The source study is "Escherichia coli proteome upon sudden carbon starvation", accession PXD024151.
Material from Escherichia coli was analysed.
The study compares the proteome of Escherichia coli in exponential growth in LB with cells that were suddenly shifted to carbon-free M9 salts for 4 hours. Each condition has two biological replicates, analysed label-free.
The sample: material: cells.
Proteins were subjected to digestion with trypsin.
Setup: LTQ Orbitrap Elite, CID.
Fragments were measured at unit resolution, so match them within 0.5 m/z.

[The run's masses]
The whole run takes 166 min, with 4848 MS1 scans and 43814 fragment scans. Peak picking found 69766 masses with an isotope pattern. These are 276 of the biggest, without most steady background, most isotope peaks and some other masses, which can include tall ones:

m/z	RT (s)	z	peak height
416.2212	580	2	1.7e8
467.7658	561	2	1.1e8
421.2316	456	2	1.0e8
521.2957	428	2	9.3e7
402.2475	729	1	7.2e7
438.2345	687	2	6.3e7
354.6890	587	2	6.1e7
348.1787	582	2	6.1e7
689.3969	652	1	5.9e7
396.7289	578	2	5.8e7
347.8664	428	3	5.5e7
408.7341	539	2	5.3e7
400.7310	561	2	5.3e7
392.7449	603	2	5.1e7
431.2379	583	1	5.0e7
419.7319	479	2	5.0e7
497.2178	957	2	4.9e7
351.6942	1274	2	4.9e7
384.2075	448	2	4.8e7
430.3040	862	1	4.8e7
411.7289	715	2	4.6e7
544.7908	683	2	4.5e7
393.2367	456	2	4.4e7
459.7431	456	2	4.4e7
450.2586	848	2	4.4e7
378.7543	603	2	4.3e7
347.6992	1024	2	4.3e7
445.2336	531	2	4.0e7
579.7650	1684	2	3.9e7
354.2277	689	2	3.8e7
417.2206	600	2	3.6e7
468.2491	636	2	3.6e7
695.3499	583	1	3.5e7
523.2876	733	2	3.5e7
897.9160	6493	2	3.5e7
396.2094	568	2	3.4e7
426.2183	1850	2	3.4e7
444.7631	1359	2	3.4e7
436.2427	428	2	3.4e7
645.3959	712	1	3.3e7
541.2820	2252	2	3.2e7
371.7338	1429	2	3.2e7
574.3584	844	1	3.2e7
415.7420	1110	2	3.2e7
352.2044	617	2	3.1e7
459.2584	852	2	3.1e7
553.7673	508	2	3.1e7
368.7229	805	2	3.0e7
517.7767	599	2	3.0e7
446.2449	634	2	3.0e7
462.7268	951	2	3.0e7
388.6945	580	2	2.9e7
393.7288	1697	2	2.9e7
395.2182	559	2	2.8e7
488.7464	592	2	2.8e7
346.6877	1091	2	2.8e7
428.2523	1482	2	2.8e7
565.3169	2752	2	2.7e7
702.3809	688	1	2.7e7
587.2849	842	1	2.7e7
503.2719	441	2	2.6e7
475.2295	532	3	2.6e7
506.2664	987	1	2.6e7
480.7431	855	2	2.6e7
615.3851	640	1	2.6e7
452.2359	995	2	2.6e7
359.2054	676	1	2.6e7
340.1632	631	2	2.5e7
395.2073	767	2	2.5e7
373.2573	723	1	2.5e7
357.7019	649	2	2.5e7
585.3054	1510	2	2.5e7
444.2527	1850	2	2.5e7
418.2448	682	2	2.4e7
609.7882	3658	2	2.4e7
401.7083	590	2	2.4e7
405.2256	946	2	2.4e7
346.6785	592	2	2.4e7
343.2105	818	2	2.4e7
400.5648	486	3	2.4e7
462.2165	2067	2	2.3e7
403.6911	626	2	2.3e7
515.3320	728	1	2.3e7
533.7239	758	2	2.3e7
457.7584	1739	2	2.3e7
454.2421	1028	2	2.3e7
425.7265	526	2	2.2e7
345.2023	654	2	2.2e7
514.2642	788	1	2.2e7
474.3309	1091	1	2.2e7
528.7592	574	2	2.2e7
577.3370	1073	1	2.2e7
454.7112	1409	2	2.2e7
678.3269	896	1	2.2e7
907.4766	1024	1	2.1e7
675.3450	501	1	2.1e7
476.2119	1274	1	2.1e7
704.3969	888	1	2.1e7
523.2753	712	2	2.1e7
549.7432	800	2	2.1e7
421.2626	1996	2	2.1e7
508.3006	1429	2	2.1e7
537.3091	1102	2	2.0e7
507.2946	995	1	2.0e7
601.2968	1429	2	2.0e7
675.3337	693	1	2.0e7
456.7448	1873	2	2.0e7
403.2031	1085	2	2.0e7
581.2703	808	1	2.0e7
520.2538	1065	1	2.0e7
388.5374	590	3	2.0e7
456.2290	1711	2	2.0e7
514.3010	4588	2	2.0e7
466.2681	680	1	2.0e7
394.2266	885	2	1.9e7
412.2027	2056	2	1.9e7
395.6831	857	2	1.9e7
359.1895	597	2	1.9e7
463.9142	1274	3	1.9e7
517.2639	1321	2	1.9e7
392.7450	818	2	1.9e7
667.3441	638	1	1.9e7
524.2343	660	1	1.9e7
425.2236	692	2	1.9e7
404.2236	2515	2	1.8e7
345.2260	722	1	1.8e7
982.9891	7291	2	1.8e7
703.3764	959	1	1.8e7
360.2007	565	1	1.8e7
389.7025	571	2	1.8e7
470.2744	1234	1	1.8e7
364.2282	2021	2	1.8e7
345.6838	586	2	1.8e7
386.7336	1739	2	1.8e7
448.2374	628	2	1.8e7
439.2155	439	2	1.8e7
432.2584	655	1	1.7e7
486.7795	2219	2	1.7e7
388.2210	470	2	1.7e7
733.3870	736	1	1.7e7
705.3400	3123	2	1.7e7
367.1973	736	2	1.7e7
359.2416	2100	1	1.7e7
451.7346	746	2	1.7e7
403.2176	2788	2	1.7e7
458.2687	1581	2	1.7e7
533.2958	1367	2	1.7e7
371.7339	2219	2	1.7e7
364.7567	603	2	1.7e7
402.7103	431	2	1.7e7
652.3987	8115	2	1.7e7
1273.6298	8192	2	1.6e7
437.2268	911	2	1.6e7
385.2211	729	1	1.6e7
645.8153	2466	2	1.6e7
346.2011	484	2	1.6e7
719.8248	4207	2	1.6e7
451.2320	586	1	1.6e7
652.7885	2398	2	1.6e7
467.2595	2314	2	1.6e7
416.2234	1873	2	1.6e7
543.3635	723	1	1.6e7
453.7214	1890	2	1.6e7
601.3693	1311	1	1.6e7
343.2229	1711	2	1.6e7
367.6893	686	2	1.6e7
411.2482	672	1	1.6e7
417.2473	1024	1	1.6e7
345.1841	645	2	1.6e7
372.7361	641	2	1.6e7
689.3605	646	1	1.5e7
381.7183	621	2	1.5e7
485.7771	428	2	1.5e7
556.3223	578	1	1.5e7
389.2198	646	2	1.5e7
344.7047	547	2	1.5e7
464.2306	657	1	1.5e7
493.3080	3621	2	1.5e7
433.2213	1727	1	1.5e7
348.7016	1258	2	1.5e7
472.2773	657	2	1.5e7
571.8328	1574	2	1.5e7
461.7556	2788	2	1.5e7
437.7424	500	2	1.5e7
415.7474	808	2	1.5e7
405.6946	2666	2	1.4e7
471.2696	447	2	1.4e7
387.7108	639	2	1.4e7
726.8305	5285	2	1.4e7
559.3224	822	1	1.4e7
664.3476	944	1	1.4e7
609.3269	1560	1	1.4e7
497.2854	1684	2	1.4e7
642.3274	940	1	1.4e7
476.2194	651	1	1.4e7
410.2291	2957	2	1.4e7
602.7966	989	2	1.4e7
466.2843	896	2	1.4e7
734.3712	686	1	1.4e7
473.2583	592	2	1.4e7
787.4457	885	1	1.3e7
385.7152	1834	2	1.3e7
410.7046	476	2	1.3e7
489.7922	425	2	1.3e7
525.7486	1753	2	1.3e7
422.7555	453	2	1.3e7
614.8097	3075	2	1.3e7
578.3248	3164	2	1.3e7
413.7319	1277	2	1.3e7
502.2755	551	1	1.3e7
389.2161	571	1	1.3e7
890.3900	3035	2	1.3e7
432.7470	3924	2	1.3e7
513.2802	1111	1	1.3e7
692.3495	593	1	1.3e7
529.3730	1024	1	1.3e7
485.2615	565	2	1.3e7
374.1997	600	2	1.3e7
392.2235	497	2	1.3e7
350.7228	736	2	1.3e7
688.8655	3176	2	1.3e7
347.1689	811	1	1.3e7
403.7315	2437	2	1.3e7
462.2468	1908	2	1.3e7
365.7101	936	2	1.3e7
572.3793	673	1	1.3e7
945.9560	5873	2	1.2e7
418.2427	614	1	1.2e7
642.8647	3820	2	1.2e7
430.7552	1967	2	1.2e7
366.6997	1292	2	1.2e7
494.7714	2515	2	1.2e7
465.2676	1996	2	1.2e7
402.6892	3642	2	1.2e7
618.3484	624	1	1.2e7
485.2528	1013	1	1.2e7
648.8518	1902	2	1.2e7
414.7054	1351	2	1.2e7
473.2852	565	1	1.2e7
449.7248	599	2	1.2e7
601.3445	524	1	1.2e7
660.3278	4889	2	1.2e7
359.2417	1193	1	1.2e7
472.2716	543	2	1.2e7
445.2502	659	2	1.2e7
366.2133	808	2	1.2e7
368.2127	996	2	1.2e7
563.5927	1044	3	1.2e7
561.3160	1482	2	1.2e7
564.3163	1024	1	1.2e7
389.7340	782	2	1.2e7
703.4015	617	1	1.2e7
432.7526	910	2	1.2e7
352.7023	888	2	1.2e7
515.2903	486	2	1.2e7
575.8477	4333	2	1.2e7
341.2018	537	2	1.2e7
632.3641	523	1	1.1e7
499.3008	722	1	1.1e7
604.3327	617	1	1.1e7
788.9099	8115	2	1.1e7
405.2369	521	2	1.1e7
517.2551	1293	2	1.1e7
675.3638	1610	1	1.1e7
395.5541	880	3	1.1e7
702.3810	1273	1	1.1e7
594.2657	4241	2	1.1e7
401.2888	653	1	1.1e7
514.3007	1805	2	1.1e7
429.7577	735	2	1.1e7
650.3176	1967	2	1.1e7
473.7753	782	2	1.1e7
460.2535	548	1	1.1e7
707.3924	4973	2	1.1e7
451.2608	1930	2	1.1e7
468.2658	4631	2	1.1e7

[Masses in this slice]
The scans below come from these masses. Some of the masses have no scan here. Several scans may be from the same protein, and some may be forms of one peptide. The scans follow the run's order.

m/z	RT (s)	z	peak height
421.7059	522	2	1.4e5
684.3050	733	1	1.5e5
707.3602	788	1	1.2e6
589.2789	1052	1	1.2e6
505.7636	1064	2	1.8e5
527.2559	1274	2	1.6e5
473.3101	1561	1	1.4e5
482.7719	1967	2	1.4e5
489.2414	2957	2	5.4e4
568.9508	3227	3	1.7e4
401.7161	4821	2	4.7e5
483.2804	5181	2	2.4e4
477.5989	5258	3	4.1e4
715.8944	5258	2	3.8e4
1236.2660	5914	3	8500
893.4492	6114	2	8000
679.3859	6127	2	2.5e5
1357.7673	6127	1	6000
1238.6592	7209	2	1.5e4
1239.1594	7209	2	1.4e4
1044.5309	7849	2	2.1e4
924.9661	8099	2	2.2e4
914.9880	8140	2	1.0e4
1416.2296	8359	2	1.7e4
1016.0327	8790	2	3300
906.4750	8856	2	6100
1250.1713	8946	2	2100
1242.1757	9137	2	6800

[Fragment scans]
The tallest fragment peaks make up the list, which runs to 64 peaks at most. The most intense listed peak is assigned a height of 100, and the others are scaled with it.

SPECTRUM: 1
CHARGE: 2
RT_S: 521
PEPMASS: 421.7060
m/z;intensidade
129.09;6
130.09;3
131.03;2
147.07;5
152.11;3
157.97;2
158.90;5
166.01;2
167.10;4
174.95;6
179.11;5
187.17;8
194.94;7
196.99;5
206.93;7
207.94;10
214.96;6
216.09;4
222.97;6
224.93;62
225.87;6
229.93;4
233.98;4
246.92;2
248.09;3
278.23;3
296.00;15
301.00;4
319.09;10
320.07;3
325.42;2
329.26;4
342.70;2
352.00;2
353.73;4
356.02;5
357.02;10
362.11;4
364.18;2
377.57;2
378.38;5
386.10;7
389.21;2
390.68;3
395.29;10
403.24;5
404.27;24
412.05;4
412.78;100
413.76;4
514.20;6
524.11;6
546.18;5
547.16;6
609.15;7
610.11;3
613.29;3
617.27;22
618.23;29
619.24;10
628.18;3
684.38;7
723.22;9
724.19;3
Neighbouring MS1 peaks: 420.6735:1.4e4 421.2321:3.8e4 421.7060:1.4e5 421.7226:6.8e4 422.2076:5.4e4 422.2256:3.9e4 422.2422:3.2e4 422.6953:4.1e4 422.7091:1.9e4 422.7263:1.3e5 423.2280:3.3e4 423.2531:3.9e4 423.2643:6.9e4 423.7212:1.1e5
Call: TIHQENT
Assignment confidence: favoured, 75%
Also possible: other, outside chance, 25%
Protein: 2-C-methyl-D-erythritol 4-phosphate cytidylyltransferase (ispD, Q8X7Y4), if the peptide is right
Peak assignments: 187.17 is a2, 233.98 is y2, 412.78 is p-H2O++, 609.15 is b5, 610.11 is b5 isotope, 628.18 is y5, 723.22 is b6, 724.19 is b6 isotope

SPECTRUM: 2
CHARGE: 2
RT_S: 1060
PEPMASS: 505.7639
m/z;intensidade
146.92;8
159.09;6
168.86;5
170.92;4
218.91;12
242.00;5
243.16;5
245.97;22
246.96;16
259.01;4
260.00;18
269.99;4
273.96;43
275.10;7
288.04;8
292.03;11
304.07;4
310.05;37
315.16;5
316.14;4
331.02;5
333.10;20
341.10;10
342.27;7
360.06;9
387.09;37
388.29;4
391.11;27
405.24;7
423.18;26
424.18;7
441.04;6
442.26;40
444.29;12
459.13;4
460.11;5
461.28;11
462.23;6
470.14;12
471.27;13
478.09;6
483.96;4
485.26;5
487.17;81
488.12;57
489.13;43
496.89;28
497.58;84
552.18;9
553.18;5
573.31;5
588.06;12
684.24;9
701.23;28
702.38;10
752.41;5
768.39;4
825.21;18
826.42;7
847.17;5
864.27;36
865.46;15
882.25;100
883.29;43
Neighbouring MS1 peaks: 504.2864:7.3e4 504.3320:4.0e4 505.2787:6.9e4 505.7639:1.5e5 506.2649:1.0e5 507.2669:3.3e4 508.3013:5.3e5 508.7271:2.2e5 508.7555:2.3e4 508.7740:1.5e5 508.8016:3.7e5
Call: KGGSEELYK
Assignment confidence: secure, 99%
Also possible: none found
Protein: Serine hydroxymethyltransferase (glyA, Q8XA55)
Peak assignments: 146.92 is y1, 243.16 is b3, 292.03 is y2-H2O, 310.05 is y2, 341.10 is y5++, 423.18 is y3, 424.18 is y3 isotope, 441.04 is b5-H2O, 459.13 is b5, 496.89 is p-H2O++, 497.58 is p-NH3++, 552.18 is y4, 588.06 is b6, 684.24 is b7-NH3, 701.23 is b7, 702.38 is b7 isotope, 768.39 is y6, 825.21 is y7, 864.27 is b8, 865.46 is b8 isotope, 882.25 is y8, 883.29 is y8 isotope

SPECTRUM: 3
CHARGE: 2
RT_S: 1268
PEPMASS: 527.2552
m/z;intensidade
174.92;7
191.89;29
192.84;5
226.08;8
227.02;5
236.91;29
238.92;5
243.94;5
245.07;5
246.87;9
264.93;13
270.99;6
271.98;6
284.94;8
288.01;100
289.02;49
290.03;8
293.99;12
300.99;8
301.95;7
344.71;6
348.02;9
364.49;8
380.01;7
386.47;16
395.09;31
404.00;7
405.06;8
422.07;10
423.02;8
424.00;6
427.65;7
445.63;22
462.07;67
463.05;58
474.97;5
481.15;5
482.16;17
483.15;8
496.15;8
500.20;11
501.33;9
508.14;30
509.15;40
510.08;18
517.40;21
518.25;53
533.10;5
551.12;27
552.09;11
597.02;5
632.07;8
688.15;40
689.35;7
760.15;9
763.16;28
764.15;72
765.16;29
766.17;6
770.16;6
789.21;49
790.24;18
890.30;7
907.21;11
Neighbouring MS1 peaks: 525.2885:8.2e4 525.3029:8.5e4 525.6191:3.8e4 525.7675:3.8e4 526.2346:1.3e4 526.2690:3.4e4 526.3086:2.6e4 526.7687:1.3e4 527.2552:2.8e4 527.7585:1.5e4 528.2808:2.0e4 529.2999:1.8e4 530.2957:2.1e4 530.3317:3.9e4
Call: YTTHEQFK
Assignment confidence: secure, 99%
Also possible: none found
Protein: D-ribose pyranase (rbsD, Q8XAW8)
Peak assignments: 236.91 is a2, 246.87 is b2-H2O, 264.93 is b2, 293.99 is y2, 344.71 is y5++, 348.02 is b3-H2O, 395.09 is y6++, 404.00 is y3-H2O, 405.06 is y3-NH3, 422.07 is y3, 518.25 is p-H2O++, 533.10 is y4-H2O, 551.12 is y4, 552.09 is y4 isotope, 632.07 is b5, 688.15 is y5, 689.35 is y5 isotope, 760.15 is b6, 789.21 is y6, 790.24 is y6 isotope, 907.21 is b7

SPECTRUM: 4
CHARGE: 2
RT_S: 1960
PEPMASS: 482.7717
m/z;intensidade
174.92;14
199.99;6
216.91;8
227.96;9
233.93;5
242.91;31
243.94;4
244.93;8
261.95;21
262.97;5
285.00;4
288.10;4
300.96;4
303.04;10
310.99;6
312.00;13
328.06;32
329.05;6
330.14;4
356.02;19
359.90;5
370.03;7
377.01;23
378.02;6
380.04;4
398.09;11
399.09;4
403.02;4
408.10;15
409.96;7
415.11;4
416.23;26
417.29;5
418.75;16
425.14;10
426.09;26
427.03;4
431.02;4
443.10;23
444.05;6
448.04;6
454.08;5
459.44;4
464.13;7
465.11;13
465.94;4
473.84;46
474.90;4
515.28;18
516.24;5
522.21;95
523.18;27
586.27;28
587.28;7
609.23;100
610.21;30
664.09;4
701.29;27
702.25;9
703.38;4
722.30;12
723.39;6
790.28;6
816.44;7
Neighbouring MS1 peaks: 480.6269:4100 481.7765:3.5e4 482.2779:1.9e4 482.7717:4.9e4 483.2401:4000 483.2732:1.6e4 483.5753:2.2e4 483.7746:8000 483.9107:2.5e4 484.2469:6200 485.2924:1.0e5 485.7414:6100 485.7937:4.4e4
Call: GANLSPLHR
Assignment confidence: secure, 99%
Also possible: none found
Protein: 4-diphosphocytidyl-2-C-methyl-D-erythritol kinase (ispE, P62616)
Peak assignments: 174.92 is y1, 242.91 is b3, 312.00 is y2, 356.02 is b4, 408.10 is y3-NH3, 415.11 is a5, 418.75 is y7++, 425.14 is y3, 426.09 is b5-NH3, 427.03 is b5-NH3 isotope, 443.10 is b5, 444.05 is b5 isotope, 473.84 is p-H2O++, 522.21 is y4, 609.23 is y5, 610.21 is y5 isotope, 722.30 is y6, 723.39 is y6 isotope, 790.28 is b8

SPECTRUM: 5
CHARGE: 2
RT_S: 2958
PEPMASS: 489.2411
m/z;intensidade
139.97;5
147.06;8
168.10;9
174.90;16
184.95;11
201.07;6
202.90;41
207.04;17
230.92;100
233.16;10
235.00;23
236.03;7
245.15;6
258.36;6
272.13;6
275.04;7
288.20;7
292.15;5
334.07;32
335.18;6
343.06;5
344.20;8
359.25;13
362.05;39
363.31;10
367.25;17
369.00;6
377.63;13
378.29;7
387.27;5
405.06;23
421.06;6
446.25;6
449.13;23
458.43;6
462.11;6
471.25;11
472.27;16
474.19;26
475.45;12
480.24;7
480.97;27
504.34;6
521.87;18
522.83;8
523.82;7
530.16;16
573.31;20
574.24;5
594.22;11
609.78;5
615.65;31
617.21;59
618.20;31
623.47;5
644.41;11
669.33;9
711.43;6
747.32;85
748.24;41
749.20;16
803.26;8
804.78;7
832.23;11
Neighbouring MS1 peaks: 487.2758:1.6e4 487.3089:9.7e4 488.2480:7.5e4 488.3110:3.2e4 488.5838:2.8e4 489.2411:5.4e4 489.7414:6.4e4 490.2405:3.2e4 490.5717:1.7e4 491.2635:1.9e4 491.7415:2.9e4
Call: TECAVDAIR
Assignment confidence: secure, 99%
Also possible: none found
Protein: KHG/KDPG aldolase (eda, P0A957)
Peak assignments: 202.90 is a2, 230.92 is b2, 288.20 is y2, 334.07 is b3, 359.25 is y3, 405.06 is b4, 474.19 is y4, 480.24 is p-H2O++, 573.31 is y5, 574.24 is y5 isotope, 644.41 is y6, 747.32 is y7, 748.24 is y7 isotope, 803.26 is b8

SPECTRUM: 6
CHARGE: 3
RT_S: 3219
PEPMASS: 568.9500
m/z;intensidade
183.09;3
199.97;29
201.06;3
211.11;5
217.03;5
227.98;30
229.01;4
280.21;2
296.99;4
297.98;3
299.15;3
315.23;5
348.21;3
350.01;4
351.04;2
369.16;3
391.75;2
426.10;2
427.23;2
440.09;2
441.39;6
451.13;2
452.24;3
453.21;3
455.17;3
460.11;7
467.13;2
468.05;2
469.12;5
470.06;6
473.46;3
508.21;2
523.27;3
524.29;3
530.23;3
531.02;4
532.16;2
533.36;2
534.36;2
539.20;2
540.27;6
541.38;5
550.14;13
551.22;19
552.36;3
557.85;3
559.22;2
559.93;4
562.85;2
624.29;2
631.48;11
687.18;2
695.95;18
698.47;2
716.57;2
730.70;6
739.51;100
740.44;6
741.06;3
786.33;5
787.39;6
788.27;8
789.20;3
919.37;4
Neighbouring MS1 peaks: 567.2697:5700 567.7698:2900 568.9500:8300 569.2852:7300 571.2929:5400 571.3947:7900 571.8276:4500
Call: unassigned

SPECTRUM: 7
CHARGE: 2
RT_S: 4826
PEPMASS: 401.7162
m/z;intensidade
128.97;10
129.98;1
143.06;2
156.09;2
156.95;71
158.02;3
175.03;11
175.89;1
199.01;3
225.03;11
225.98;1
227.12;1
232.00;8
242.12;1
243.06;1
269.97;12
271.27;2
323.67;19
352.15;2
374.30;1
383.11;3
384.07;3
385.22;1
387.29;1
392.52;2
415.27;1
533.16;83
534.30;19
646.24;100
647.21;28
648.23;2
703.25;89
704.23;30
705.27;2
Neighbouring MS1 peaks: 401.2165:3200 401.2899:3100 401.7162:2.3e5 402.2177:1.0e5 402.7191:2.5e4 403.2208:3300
Call: QPFTPGR
Assignment confidence: probable, 85%
Also possible: other, outside chance, 15%
Protein: Uncharacterized protein YjbG (yjbG, P32688)
Peak assignments: 156.95 is y1-H2O, 175.03 is y1, 232.00 is y2

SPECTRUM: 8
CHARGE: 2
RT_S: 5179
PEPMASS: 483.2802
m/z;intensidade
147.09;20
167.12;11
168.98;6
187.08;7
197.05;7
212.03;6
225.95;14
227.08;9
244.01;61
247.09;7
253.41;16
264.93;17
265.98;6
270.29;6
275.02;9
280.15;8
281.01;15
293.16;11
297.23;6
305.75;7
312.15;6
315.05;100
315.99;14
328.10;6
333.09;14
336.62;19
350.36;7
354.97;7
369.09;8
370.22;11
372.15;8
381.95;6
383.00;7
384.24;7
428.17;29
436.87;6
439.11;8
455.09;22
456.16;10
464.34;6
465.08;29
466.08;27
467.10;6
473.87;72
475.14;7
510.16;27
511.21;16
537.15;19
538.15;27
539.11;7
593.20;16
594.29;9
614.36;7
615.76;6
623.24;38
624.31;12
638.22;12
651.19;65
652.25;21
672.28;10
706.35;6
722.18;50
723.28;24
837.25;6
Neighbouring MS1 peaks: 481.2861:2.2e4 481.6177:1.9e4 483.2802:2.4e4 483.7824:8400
Call: QAKEHKPK
Assignment confidence: favoured, 80%
Also possible: other, outside chance, 20%
Protein: Serine hydroxymethyltransferase (glyA, Q8XA55), if the peptide is right
Peak assignments: 147.09 is y1, 225.95 is y2-H2O, 244.01 is y2, 328.10 is b3, 372.15 is y3, 439.11 is b4-H2O, 473.87 is p-H2O++, 638.22 is y5, 722.18 is b6, 723.28 is b6 isotope, 837.25 is y7

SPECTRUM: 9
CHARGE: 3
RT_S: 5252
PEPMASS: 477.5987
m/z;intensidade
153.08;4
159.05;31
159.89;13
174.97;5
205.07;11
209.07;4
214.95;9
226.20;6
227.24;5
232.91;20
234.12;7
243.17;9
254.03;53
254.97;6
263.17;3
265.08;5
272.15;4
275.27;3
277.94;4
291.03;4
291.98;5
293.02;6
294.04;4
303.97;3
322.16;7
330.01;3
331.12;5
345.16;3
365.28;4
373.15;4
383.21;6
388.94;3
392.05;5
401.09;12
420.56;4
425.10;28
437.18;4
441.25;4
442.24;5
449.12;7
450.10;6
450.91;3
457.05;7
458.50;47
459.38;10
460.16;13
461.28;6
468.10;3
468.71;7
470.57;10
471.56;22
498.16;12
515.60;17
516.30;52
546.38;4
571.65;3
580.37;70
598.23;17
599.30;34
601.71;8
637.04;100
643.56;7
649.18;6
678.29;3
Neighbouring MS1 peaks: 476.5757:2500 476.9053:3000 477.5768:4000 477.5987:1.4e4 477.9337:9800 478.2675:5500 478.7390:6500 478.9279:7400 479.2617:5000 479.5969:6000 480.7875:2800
Call: GTLEDPNLFIRR
Assignment confidence: probable, 90%
Also possible: IRQNHHENKVR, outside chance, 10%
More than one peptide fits the precursor and some of the fragments.
Protein: Chaperone protein HtpG (htpG, P0A6Z5)
Peak assignments (top candidate): 159.05 is b2, 254.03 is b3-H2O, 272.15 is b3, 331.12 is y2, 401.09 is b4, 425.10 is y10+++, 458.50 is y7++, 471.56 is p-H2O+++, 498.16 is b5-H2O, 515.60 is y8++, 580.37 is y9++, 637.04 is y10++

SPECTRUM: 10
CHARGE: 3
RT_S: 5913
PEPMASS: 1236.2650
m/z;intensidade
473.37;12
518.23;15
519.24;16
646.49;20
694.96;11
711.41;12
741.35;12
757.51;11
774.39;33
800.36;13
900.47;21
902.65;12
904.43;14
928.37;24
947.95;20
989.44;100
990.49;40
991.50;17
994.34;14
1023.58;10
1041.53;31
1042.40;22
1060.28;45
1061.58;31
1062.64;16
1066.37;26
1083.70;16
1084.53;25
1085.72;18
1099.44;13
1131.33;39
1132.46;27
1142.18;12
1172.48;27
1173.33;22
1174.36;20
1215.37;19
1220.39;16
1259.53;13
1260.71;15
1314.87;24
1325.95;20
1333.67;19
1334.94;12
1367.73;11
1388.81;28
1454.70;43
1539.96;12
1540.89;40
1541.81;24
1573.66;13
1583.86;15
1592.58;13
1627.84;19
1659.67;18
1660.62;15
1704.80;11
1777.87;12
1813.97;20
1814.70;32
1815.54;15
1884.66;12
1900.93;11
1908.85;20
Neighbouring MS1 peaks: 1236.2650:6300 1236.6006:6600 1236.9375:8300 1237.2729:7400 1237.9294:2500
Call: TQLAESGIQLGQSNISGESFSGQQQAASQQQQSQR
Assignment confidence: probable, 90%
Also possible: none found
Protein: Flagellar hook-length control protein (fliK, P52614)
Peak assignments: 518.23 is y4, 646.49 is y5, 774.39 is y6, 800.36 is b8, 900.47 is a9, 902.65 is y7, 928.37 is b9, 989.44 is y8, 990.49 is y8 isotope, 1023.58 is b10-H2O, 1041.53 is b10, 1042.40 is b10 isotope, 1060.28 is y9, 1131.33 is y10, 1132.46 is y10 isotope, 1259.53 is y11, 1333.67 is y25++, 1540.89 is b15, 1541.81 is b15 isotope, 1627.84 is b16, 1659.67 is y15, 1660.62 is y15 isotope, 1813.97 is b18, 1900.93 is b19

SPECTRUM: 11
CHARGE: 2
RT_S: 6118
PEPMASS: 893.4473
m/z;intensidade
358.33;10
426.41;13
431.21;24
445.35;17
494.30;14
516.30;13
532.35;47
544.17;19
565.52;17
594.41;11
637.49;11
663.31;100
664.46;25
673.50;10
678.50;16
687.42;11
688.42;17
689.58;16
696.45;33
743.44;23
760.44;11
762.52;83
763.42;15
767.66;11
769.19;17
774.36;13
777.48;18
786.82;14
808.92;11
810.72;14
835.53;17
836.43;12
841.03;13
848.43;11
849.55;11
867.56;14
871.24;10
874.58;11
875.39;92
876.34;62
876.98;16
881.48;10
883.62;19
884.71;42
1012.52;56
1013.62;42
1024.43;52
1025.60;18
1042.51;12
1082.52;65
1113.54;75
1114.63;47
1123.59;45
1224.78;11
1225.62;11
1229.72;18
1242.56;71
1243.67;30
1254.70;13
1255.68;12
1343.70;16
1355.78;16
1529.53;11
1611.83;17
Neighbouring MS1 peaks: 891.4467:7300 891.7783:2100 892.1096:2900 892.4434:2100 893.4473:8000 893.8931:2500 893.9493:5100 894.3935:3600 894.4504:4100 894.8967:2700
Call: DVTDIETHLVMSQAAR
Assignment confidence: secure, 99%
Also possible: none found
Protein: Flavin prenyltransferase UbiX (ubiX, P0AG04)
Peak assignments: 431.21 is b4, 445.35 is y4, 516.30 is a5, 532.35 is y5, 544.17 is b5, 663.31 is y6, 664.46 is y6 isotope, 678.50 is y12++, 762.52 is y7, 763.42 is y7 isotope, 774.36 is b7, 875.39 is y8, 876.34 is y8 isotope, 884.71 is p-H2O++, 1012.52 is y9, 1013.62 is y9 isotope, 1024.43 is b9, 1025.60 is b9 isotope, 1113.54 is y10, 1114.63 is y10 isotope, 1123.59 is b10, 1225.62 is y11-NH3, 1242.56 is y11, 1243.67 is y11 isotope, 1254.70 is b11, 1255.68 is b11 isotope, 1355.78 is y12, 1611.83 is b15

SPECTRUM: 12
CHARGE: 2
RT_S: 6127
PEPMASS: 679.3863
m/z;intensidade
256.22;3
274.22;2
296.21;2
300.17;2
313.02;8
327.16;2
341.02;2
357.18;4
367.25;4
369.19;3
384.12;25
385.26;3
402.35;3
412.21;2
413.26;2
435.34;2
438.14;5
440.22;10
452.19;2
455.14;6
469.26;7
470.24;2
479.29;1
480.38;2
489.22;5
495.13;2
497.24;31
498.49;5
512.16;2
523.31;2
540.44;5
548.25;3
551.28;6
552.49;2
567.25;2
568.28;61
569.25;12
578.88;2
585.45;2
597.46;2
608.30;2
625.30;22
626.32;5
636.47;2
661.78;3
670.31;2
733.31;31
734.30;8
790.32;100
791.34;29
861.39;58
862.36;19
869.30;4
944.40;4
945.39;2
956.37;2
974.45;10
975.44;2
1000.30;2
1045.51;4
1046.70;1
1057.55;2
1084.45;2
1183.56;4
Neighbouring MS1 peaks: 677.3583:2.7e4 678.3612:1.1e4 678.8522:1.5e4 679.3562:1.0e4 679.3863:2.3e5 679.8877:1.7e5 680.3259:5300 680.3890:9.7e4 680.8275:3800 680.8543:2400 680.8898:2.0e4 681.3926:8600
Call: ALQAIAGPFSQVR
Assignment confidence: secure, 99%
Also possible: none found
Protein: KHG/KDPG aldolase (eda, P0A957)
Peak assignments: 313.02 is b3, 384.12 is b4, 385.26 is b4 isotope, 469.26 is a5, 489.22 is y4, 497.24 is b5, 551.28 is b6-NH3, 568.28 is b6, 569.25 is b6 isotope, 625.30 is b7, 626.32 is b7 isotope, 733.31 is y6, 734.30 is y6 isotope, 790.32 is y7, 791.34 is y7 isotope, 861.39 is y8, 862.36 is y8 isotope, 869.30 is b9, 974.45 is y9, 975.44 is y9 isotope, 1045.51 is y10, 1046.70 is y10 isotope, 1183.56 is b12

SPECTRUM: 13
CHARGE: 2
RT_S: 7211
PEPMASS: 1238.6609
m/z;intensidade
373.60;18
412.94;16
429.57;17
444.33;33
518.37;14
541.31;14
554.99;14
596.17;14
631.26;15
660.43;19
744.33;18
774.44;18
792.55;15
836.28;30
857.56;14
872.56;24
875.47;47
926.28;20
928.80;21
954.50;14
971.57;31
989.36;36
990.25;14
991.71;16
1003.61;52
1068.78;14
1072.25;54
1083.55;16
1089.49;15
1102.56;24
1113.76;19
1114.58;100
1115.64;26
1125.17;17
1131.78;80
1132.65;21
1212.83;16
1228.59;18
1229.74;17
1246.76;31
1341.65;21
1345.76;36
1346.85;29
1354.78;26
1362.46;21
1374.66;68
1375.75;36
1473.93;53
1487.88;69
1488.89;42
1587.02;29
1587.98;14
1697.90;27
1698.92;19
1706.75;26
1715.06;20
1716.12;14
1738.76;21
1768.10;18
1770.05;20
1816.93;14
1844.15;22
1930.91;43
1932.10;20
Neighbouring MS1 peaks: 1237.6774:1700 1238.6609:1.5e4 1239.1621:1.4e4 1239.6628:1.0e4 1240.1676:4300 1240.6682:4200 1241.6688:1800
Call: TMTVISEQVIKDQGATNLTDALK
Assignment confidence: secure, 99%
Also possible: none found
Protein: Catecholate siderophore receptor Fiu (fiu, P75780)
Peak assignments: 518.37 is a5, 660.43 is y6, 744.33 is b7-H2O, 774.44 is y7, 857.56 is y8-H2O, 872.56 is b8-H2O, 875.47 is y8, 971.57 is b9-H2O, 989.36 is b9, 990.25 is b9 isotope, 1003.61 is y10, 1072.25 is y20++, 1102.56 is b10, 1113.76 is y21-H2O++ or y11-H2O, 1131.78 is y11, 1132.65 is y11 isotope, 1212.83 is b11-H2O, 1228.59 is y12-H2O, 1246.76 is y12, 1345.76 is b12, 1346.85 is b12 isotope, 1374.66 is y13, 1375.75 is y13 isotope, 1473.93 is b13, 1487.88 is y14, 1488.89 is y14 isotope, 1587.02 is y15, 1587.98 is y15 isotope, 1697.90 is y16-NH3, 1698.92 is y16-NH3 isotope, 1715.06 is y16, 1716.12 is y16 isotope, 1816.93 is b17, 1844.15 is y17, 1930.91 is y18, 1932.10 is y18 isotope

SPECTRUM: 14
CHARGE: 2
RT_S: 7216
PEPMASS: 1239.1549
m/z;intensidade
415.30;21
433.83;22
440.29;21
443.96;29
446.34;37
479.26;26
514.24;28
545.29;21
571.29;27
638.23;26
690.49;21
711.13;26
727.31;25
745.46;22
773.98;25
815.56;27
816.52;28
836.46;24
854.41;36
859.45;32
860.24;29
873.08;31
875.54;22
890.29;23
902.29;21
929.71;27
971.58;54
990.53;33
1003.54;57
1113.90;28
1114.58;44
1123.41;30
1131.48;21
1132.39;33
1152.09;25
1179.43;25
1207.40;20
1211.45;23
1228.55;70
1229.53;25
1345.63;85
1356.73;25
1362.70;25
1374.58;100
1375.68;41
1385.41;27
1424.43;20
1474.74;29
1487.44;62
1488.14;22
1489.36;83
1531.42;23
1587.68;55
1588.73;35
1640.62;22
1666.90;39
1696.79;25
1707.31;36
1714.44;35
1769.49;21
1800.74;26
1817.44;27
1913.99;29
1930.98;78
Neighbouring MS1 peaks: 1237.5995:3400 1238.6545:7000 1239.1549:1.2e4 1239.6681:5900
Call: TMTVISEQVIKDQGATNLTDALK via the M+1 peak
Assignment confidence: probable, 85%
Also possible: other, outside chance, 15%
Protein: Catecholate siderophore receptor Fiu (fiu, P75780)
Peak assignments: 415.30 is b4-H2O, 446.34 is y4, 875.54 is y8, 890.29 is b8, 1003.54 is y10, 1131.48 is y11, 1345.63 is b12, 1356.73 is y13-H2O, 1374.58 is y13, 1375.68 is y13 isotope, 1487.44 is y14, 1696.79 is y16-H2O, 1913.99 is y18-NH3, 1930.98 is y18

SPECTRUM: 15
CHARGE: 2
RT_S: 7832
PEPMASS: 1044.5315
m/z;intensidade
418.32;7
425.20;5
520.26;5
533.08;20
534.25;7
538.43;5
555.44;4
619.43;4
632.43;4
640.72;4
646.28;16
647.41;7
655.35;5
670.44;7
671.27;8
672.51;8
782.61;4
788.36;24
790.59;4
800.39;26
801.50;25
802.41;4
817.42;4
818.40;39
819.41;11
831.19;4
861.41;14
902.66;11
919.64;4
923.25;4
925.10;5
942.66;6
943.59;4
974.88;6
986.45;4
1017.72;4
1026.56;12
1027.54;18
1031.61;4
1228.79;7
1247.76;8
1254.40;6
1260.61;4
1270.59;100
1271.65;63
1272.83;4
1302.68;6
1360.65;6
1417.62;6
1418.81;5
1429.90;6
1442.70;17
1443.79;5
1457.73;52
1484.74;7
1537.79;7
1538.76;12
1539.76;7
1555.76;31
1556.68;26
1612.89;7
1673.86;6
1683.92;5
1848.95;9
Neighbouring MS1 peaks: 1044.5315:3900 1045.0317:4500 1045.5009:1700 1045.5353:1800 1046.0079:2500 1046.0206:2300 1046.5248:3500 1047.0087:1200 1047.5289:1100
Call: AGLYAQTLPAQLSQLPAC[Carbamidomethyl]GE
Assignment confidence: probable, 90%
Also possible: none found
Protein: Ion-translocating oxidoreductase complex subunit G (rsxG, P77285)
Peak assignments: 533.08 is y5, 534.25 is y5 isotope, 646.28 is y6, 647.41 is y6 isotope, 800.39 is b8-H2O, 818.40 is b8, 819.41 is b8 isotope, 861.41 is y8, 986.45 is b10, 1270.59 is y12, 1271.65 is y12 isotope, 1442.70 is b14, 1443.79 is b14 isotope, 1484.74 is y14, 1537.79 is b15-H2O, 1538.76 is b15-NH3, 1539.76 is b15-NH3 isotope, 1555.76 is b15, 1556.68 is b15 isotope, 1612.89 is y15, 1683.92 is y16

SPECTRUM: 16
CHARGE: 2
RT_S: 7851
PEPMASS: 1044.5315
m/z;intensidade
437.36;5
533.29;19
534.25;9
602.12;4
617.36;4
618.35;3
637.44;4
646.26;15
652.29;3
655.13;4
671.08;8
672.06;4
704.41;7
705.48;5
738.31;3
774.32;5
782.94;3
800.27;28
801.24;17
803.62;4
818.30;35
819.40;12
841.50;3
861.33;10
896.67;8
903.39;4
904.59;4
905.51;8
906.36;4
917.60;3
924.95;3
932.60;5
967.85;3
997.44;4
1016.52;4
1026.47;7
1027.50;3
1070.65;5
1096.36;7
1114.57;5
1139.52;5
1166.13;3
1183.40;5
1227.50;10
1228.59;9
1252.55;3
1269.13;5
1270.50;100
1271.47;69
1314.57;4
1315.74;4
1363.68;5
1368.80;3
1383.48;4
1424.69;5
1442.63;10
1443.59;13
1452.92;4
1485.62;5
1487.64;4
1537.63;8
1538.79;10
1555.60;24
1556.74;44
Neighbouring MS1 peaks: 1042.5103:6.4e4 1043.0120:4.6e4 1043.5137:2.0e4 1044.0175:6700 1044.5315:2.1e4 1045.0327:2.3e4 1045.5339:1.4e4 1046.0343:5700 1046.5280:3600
Same precursor as scan 15 and at about the same time. Recurring here: that scan's b8, b14, b15, y5, y6, y8 and y12.
Call: AGLYAQTLPAQLSQLPAC[Carbamidomethyl]GE
Assignment confidence: probable, 90%
Also possible: none found
Protein: Ion-translocating oxidoreductase complex subunit G (rsxG, P77285)
Peak assignments: 533.29 is y5, 646.26 is y6, 774.32 is y7, 800.27 is b8-H2O, 818.30 is b8, 819.40 is b8 isotope, 861.33 is y8, 1096.36 is b11-H2O, 1114.57 is b11, 1227.50 is b12, 1228.59 is b12 isotope, 1252.55 is y12-H2O, 1270.50 is y12, 1271.47 is y12 isotope, 1314.57 is b13, 1383.48 is y13, 1424.69 is b14-H2O, 1442.63 is b14, 1537.63 is b15-H2O, 1538.79 is b15-NH3, 1555.60 is b15

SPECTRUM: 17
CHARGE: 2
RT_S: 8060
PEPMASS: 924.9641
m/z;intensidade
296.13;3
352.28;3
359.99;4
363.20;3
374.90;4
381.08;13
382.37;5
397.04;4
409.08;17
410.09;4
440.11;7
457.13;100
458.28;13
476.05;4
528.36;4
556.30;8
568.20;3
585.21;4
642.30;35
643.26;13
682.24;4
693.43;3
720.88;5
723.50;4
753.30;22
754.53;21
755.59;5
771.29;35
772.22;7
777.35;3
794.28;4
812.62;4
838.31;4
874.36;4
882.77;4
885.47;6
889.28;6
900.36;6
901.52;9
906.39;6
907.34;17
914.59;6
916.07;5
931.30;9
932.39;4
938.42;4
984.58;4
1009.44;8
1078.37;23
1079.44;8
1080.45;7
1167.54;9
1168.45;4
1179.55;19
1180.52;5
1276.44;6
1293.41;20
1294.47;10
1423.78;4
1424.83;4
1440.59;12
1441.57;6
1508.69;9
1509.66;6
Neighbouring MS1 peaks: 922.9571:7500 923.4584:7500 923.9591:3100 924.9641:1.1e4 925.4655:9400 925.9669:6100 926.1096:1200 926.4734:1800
Call: [Gln->pyro-Glu]-QLAIFNTFC[Carbamidomethyl]EGKPGQR
Assignment confidence: secure, 99%
Also possible: none found
Protein: Alanine racemase, biosynthetic (alr, P0A6B4)
Peak assignments: 296.13 is b3, 359.99 is y3, 381.08 is a4, 409.08 is b4, 410.09 is b4 isotope, 440.11 is y4-NH3, 457.13 is y4, 458.28 is y4 isotope, 528.36 is a5, 556.30 is b5, 568.20 is y5-NH3, 585.21 is y5, 642.30 is y6, 643.26 is y6 isotope, 720.88 is y12++, 753.30 is b7-H2O or y7-H2O, 771.29 is y7 or b7, 777.35 is y13++, 900.36 is b8-H2O, 931.30 is y8, 932.39 is y8 isotope, 1078.37 is y9 or b9, 1179.55 is y10, 1180.52 is y10 isotope, 1276.44 is y11-NH3, 1293.41 is y11, 1294.47 is y11 isotope, 1440.59 is y12, 1441.57 is y12 isotope

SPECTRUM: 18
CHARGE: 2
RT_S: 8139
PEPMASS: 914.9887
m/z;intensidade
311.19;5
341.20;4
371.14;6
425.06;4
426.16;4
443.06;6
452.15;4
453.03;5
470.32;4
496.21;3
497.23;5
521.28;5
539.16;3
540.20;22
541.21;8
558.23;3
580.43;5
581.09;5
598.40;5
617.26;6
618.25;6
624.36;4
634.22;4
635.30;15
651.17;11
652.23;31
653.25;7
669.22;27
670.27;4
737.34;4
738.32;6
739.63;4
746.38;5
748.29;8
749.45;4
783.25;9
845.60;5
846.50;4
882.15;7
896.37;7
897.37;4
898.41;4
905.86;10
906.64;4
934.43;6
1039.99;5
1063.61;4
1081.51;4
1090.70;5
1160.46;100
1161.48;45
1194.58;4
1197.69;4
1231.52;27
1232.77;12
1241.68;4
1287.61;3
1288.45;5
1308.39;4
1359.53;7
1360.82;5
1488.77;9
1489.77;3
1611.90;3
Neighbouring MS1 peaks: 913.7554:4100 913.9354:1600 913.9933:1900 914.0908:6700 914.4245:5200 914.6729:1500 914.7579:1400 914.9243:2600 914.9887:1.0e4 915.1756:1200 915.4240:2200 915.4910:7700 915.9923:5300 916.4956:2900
Call: QVLEQAPEWLNGFVAK
Assignment confidence: secure, 99%
Also possible: none found
Protein: 4-diphosphocytidyl-2-C-methyl-D-erythritol kinase (ispE, P62616)
Peak assignments: 341.20 is b3, 452.15 is b4-H2O, 453.03 is b4-NH3, 521.28 is y5, 581.09 is b5-NH3, 617.26 is y6-H2O, 635.30 is y6, 651.17 is b6-H2O, 652.23 is b6-NH3, 653.25 is b6-NH3 isotope, 669.22 is b6, 670.27 is b6 isotope, 738.32 is a7, 748.29 is y7 or b7-H2O, 905.86 is p-H2O++, 934.43 is y8, 1081.51 is b9, 1160.46 is y10, 1161.48 is y10 isotope, 1194.58 is b10, 1231.52 is y11, 1308.39 is b11, 1359.53 is y12, 1488.77 is y13, 1489.77 is y13 isotope

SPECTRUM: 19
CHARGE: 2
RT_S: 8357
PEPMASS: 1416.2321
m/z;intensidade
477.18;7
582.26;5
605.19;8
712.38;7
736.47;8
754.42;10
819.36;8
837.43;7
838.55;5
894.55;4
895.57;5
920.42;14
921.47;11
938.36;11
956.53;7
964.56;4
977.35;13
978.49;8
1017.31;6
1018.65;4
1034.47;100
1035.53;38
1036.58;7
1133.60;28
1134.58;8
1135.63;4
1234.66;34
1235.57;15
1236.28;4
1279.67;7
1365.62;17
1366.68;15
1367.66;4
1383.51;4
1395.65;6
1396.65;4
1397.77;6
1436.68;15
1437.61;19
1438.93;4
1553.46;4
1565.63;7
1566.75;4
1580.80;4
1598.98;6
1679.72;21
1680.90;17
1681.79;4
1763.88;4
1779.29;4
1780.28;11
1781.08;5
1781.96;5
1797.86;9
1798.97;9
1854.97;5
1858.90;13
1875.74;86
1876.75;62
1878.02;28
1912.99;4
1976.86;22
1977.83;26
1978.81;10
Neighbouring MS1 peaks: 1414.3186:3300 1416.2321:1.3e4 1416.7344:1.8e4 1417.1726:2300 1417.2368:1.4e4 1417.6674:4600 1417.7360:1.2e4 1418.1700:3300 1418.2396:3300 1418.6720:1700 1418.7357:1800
Call: WLVGGGALTTPVNEAMTVGGTTLQSQSR
Assignment confidence: secure, 99%
Also possible: none found
Protein: Arabinose 5-phosphate isomerase GutQ (gutQ, Q8X4S5)
Peak assignments: 477.18 is y4, 605.19 is y5, 736.47 is b8-H2O, 754.42 is b8, 819.36 is y7, 837.43 is b9-H2O, 838.55 is b9-H2O isotope, 920.42 is y8, 921.47 is y8 isotope, 938.36 is b10-H2O or y18++, 956.53 is b10, 977.35 is y9, 978.49 is y9 isotope, 1034.47 is y10, 1035.53 is y10 isotope, 1133.60 is y11, 1234.66 is y12, 1235.57 is y12 isotope, 1365.62 is y13, 1366.68 is y13 isotope, 1395.65 is b14, 1396.65 is b14 isotope, 1436.68 is y14, 1565.63 is y15, 1566.75 is y15 isotope, 1580.80 is b16-NH3, 1679.72 is y16, 1680.90 is y16 isotope, 1797.86 is b18, 1798.97 is b18 isotope, 1854.97 is b19, 1858.90 is y18-NH3, 1875.74 is y18, 1876.75 is y18 isotope, 1976.86 is y19, 1977.83 is y19 isotope

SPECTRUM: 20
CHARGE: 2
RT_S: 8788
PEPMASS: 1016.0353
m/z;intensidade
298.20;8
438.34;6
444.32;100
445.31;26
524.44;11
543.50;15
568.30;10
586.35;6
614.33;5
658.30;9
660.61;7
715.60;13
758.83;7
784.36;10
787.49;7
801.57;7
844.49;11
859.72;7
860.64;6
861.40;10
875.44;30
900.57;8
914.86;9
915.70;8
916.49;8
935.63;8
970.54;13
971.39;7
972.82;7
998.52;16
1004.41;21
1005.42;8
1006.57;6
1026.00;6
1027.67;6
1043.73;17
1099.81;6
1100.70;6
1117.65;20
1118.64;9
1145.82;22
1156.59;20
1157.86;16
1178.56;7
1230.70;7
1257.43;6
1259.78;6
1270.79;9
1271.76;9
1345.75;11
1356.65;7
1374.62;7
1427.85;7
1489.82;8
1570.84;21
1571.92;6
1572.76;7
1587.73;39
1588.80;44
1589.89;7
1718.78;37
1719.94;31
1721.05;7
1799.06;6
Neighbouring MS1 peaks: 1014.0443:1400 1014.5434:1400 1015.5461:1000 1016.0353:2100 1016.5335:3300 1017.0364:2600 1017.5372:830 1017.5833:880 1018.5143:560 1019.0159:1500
Call: ALQPIYDLLENCDVPISK
Assignment confidence: secure, 99%
Also possible: none found
Protein: Isoaspartyl dipeptidase (iadA, P39377)
Peak assignments: 444.32 is y4, 445.31 is y4 isotope, 543.50 is y5, 658.30 is y6, 784.36 is b7-NH3, 801.57 is b7, 875.44 is y8, 1004.41 is y9, 1005.42 is y9 isotope, 1027.67 is b9, 1117.65 is y10, 1118.64 is y10 isotope, 1156.59 is b10, 1230.70 is y11, 1270.79 is b11, 1345.75 is y12, 1356.65 is b12-NH3, 1570.84 is b14-NH3, 1571.92 is b14-NH3 isotope, 1587.73 is b14, 1588.80 is b14 isotope, 1718.78 is y15, 1719.94 is y15 isotope

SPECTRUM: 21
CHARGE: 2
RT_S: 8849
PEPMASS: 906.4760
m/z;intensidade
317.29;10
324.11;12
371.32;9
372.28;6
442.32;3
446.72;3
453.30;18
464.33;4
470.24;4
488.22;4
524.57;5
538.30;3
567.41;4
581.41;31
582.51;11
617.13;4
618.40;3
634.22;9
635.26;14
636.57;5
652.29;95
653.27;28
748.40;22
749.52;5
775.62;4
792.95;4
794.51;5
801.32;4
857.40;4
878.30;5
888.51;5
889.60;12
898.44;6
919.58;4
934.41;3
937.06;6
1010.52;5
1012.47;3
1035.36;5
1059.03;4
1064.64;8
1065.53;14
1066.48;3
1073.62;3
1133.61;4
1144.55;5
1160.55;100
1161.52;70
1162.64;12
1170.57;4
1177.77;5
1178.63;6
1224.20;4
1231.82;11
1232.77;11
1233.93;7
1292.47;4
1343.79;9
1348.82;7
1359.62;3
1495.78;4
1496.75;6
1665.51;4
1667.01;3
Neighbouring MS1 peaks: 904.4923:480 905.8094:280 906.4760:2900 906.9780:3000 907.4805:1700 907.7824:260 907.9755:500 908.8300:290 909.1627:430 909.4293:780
Compared with scan 18, the neutral mass is about 17.03 Da lighter. Shared peaks include scan 18's y10, y11 and y12. Shifted by that mass: scan 18's b3 to 324.11, b6 to 652.29, b9 to 1064.64, b10 to 1177.77.
Call: [Gln->pyro-Glu]-QVLEQAPEWLNGFVAK
Assignment confidence: secure, 99%
Also possible: none found
Protein: 4-diphosphocytidyl-2-C-methyl-D-erythritol kinase (ispE, P62616)
Peak assignments: 317.29 is y3, 324.11 is b3, 453.30 is b4, 464.33 is y4, 581.41 is b5, 582.51 is b5 isotope, 618.40 is y6-NH3, 634.22 is b6-H2O, 635.26 is y6 or b6-NH3, 652.29 is b6, 653.27 is b6 isotope, 748.40 is y7, 878.30 is b8, 1064.64 is b9, 1160.55 is y10, 1161.52 is y10 isotope, 1177.77 is b10, 1231.82 is y11, 1348.82 is b12, 1359.62 is y12, 1495.78 is b13

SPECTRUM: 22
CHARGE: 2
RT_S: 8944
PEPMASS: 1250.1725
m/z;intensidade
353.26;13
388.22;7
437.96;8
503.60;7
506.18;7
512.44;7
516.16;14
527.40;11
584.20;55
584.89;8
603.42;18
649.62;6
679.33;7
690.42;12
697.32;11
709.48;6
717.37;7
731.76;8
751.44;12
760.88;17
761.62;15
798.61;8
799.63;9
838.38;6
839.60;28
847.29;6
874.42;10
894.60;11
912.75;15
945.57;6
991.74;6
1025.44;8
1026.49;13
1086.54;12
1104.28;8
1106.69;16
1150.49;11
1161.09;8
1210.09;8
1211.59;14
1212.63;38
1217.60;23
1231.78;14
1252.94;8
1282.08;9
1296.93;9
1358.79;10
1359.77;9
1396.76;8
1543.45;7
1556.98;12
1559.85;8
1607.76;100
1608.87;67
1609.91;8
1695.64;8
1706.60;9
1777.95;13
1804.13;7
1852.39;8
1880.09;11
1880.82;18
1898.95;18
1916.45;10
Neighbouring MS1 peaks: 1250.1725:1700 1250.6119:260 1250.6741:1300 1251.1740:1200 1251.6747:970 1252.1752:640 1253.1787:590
Call: AISSGDM[Oxidation]TLPDLAWLNTIPVIGAK
Assignment confidence: probable, 90%
Also possible: none found
Protein: Putative transport protein YdiK (ydiK, P0AFS7)
Peak assignments: 584.20 is y6, 679.33 is y7-H2O, 697.32 is y7, 798.61 is y8, 874.42 is b9-H2O, 1025.44 is y10, 1086.54 is b11-H2O, 1104.28 is b11, 1211.59 is y11, 1217.60 is b12, 1607.76 is y15, 1608.87 is y15 isotope, 1898.95 is b18-NH3

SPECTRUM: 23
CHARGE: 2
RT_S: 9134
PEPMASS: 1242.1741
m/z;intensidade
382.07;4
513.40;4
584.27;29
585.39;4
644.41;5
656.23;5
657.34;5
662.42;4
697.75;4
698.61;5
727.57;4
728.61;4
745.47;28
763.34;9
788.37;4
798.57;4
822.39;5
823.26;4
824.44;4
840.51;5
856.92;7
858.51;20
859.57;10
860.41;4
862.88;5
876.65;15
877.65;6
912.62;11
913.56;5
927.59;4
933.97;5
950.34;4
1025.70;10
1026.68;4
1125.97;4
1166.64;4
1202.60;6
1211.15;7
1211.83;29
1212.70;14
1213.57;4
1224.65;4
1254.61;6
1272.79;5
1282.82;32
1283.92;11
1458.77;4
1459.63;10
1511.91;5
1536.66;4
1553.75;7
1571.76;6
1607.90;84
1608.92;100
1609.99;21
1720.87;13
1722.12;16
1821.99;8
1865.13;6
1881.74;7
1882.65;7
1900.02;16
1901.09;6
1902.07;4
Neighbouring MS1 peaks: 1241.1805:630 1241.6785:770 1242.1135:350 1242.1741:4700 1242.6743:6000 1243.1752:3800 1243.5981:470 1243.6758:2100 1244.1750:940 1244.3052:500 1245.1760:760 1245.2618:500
Compared with scan 22, the neutral mass is about 16.00 Da lighter. Recurring here: scan 22's y6, y7, y8, y10, y11 and y15.
Call: AISSGDMTLPDLAWLNTIPVIGAK
Assignment confidence: probable, 90%
Also possible: none found
Protein: Putative transport protein YdiK (ydiK, P0AFS7)
Peak assignments: 513.40 is b6-H2O, 584.27 is y6, 585.39 is y6 isotope, 644.41 is b7-H2O, 662.42 is b7, 697.75 is y7, 698.61 is y13++, 745.47 is b8-H2O, 763.34 is b8, 798.57 is y8, 858.51 is b9-H2O, 859.57 is b9-H2O isotope, 876.65 is b9, 877.65 is b9 isotope, 912.62 is y9, 913.56 is y9 isotope, 1025.70 is y10, 1026.68 is y10 isotope, 1211.83 is y11, 1212.70 is y11 isotope, 1254.61 is b13-H2O, 1272.79 is b13, 1282.82 is y12, 1283.92 is y12 isotope, 1458.77 is b14, 1553.75 is b15-H2O, 1571.76 is b15, 1607.90 is y15, 1608.92 is y15 isotope, 1720.87 is y16, 1821.99 is y17, 1900.02 is b18, 1901.09 is b18 isotope

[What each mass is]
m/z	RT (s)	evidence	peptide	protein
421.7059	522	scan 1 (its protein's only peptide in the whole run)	TIHQENT (uncertain)	ispD, if the peptide is right (rests on one peptide)
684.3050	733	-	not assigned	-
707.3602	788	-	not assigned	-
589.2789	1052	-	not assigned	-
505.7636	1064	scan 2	KGGSEELYK	glyA
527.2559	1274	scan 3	YTTHEQFK	rbsD
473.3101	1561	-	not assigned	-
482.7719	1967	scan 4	GANLSPLHR	ispE
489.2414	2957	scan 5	TECAVDAIR	eda
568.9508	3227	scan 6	not assigned	-
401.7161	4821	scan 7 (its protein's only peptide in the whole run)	QPFTPGR	yjbG (rests on one peptide)
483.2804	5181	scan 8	QAKEHKPK (uncertain)	glyA, if the peptide is right
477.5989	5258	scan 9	GTLEDPNLFIRR	htpG
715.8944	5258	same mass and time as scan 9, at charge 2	GTLEDPNLFIRR	htpG
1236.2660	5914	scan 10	TQLAESGIQLGQSNISGESFSGQQQAASQQQQSQR	fliK
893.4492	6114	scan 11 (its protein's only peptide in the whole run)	DVTDIETHLVMSQAAR	ubiX (rests on one peptide)
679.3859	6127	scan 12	ALQAIAGPFSQVR	eda
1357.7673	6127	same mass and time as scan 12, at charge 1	ALQAIAGPFSQVR	eda
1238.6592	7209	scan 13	TMTVISEQVIKDQGATNLTDALK	fiu
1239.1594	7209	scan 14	TMTVISEQVIKDQGATNLTDALK via the M+1 peak	fiu
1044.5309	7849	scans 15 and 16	AGLYAQTLPAQLSQLPAC[Carbamidomethyl]GE	rsxG
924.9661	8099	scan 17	[Gln->pyro-Glu]-QLAIFNTFC[Carbamidomethyl]EGKPGQR	alr
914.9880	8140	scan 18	QVLEQAPEWLNGFVAK	ispE
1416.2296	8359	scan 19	WLVGGGALTTPVNEAMTVGGTTLQSQSR	gutQ
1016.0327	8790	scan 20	ALQPIYDLLENCDVPISK	iadA
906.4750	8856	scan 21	[Gln->pyro-Glu]-QVLEQAPEWLNGFVAK	ispE
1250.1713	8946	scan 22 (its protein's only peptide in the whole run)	AISSGDM[Oxidation]TLPDLAWLNTIPVIGAK	ydiK (rests on one peptide)
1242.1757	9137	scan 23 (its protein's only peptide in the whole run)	AISSGDMTLPDLAWLNTIPVIGAK	ydiK (rests on one peptide)

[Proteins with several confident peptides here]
- Scans 4, 18 and 21: 2 peptides of 4-diphosphocytidyl-2-C-methyl-D-erythritol kinase (ispE, P62616). These scans cover residues 256-280 of its 283 residues.
- Scans 5 and 12: 2 peptides of KHG/KDPG aldolase (eda, P0A957). These scans cover residues 50-58 and 145-157 of its 213 residues.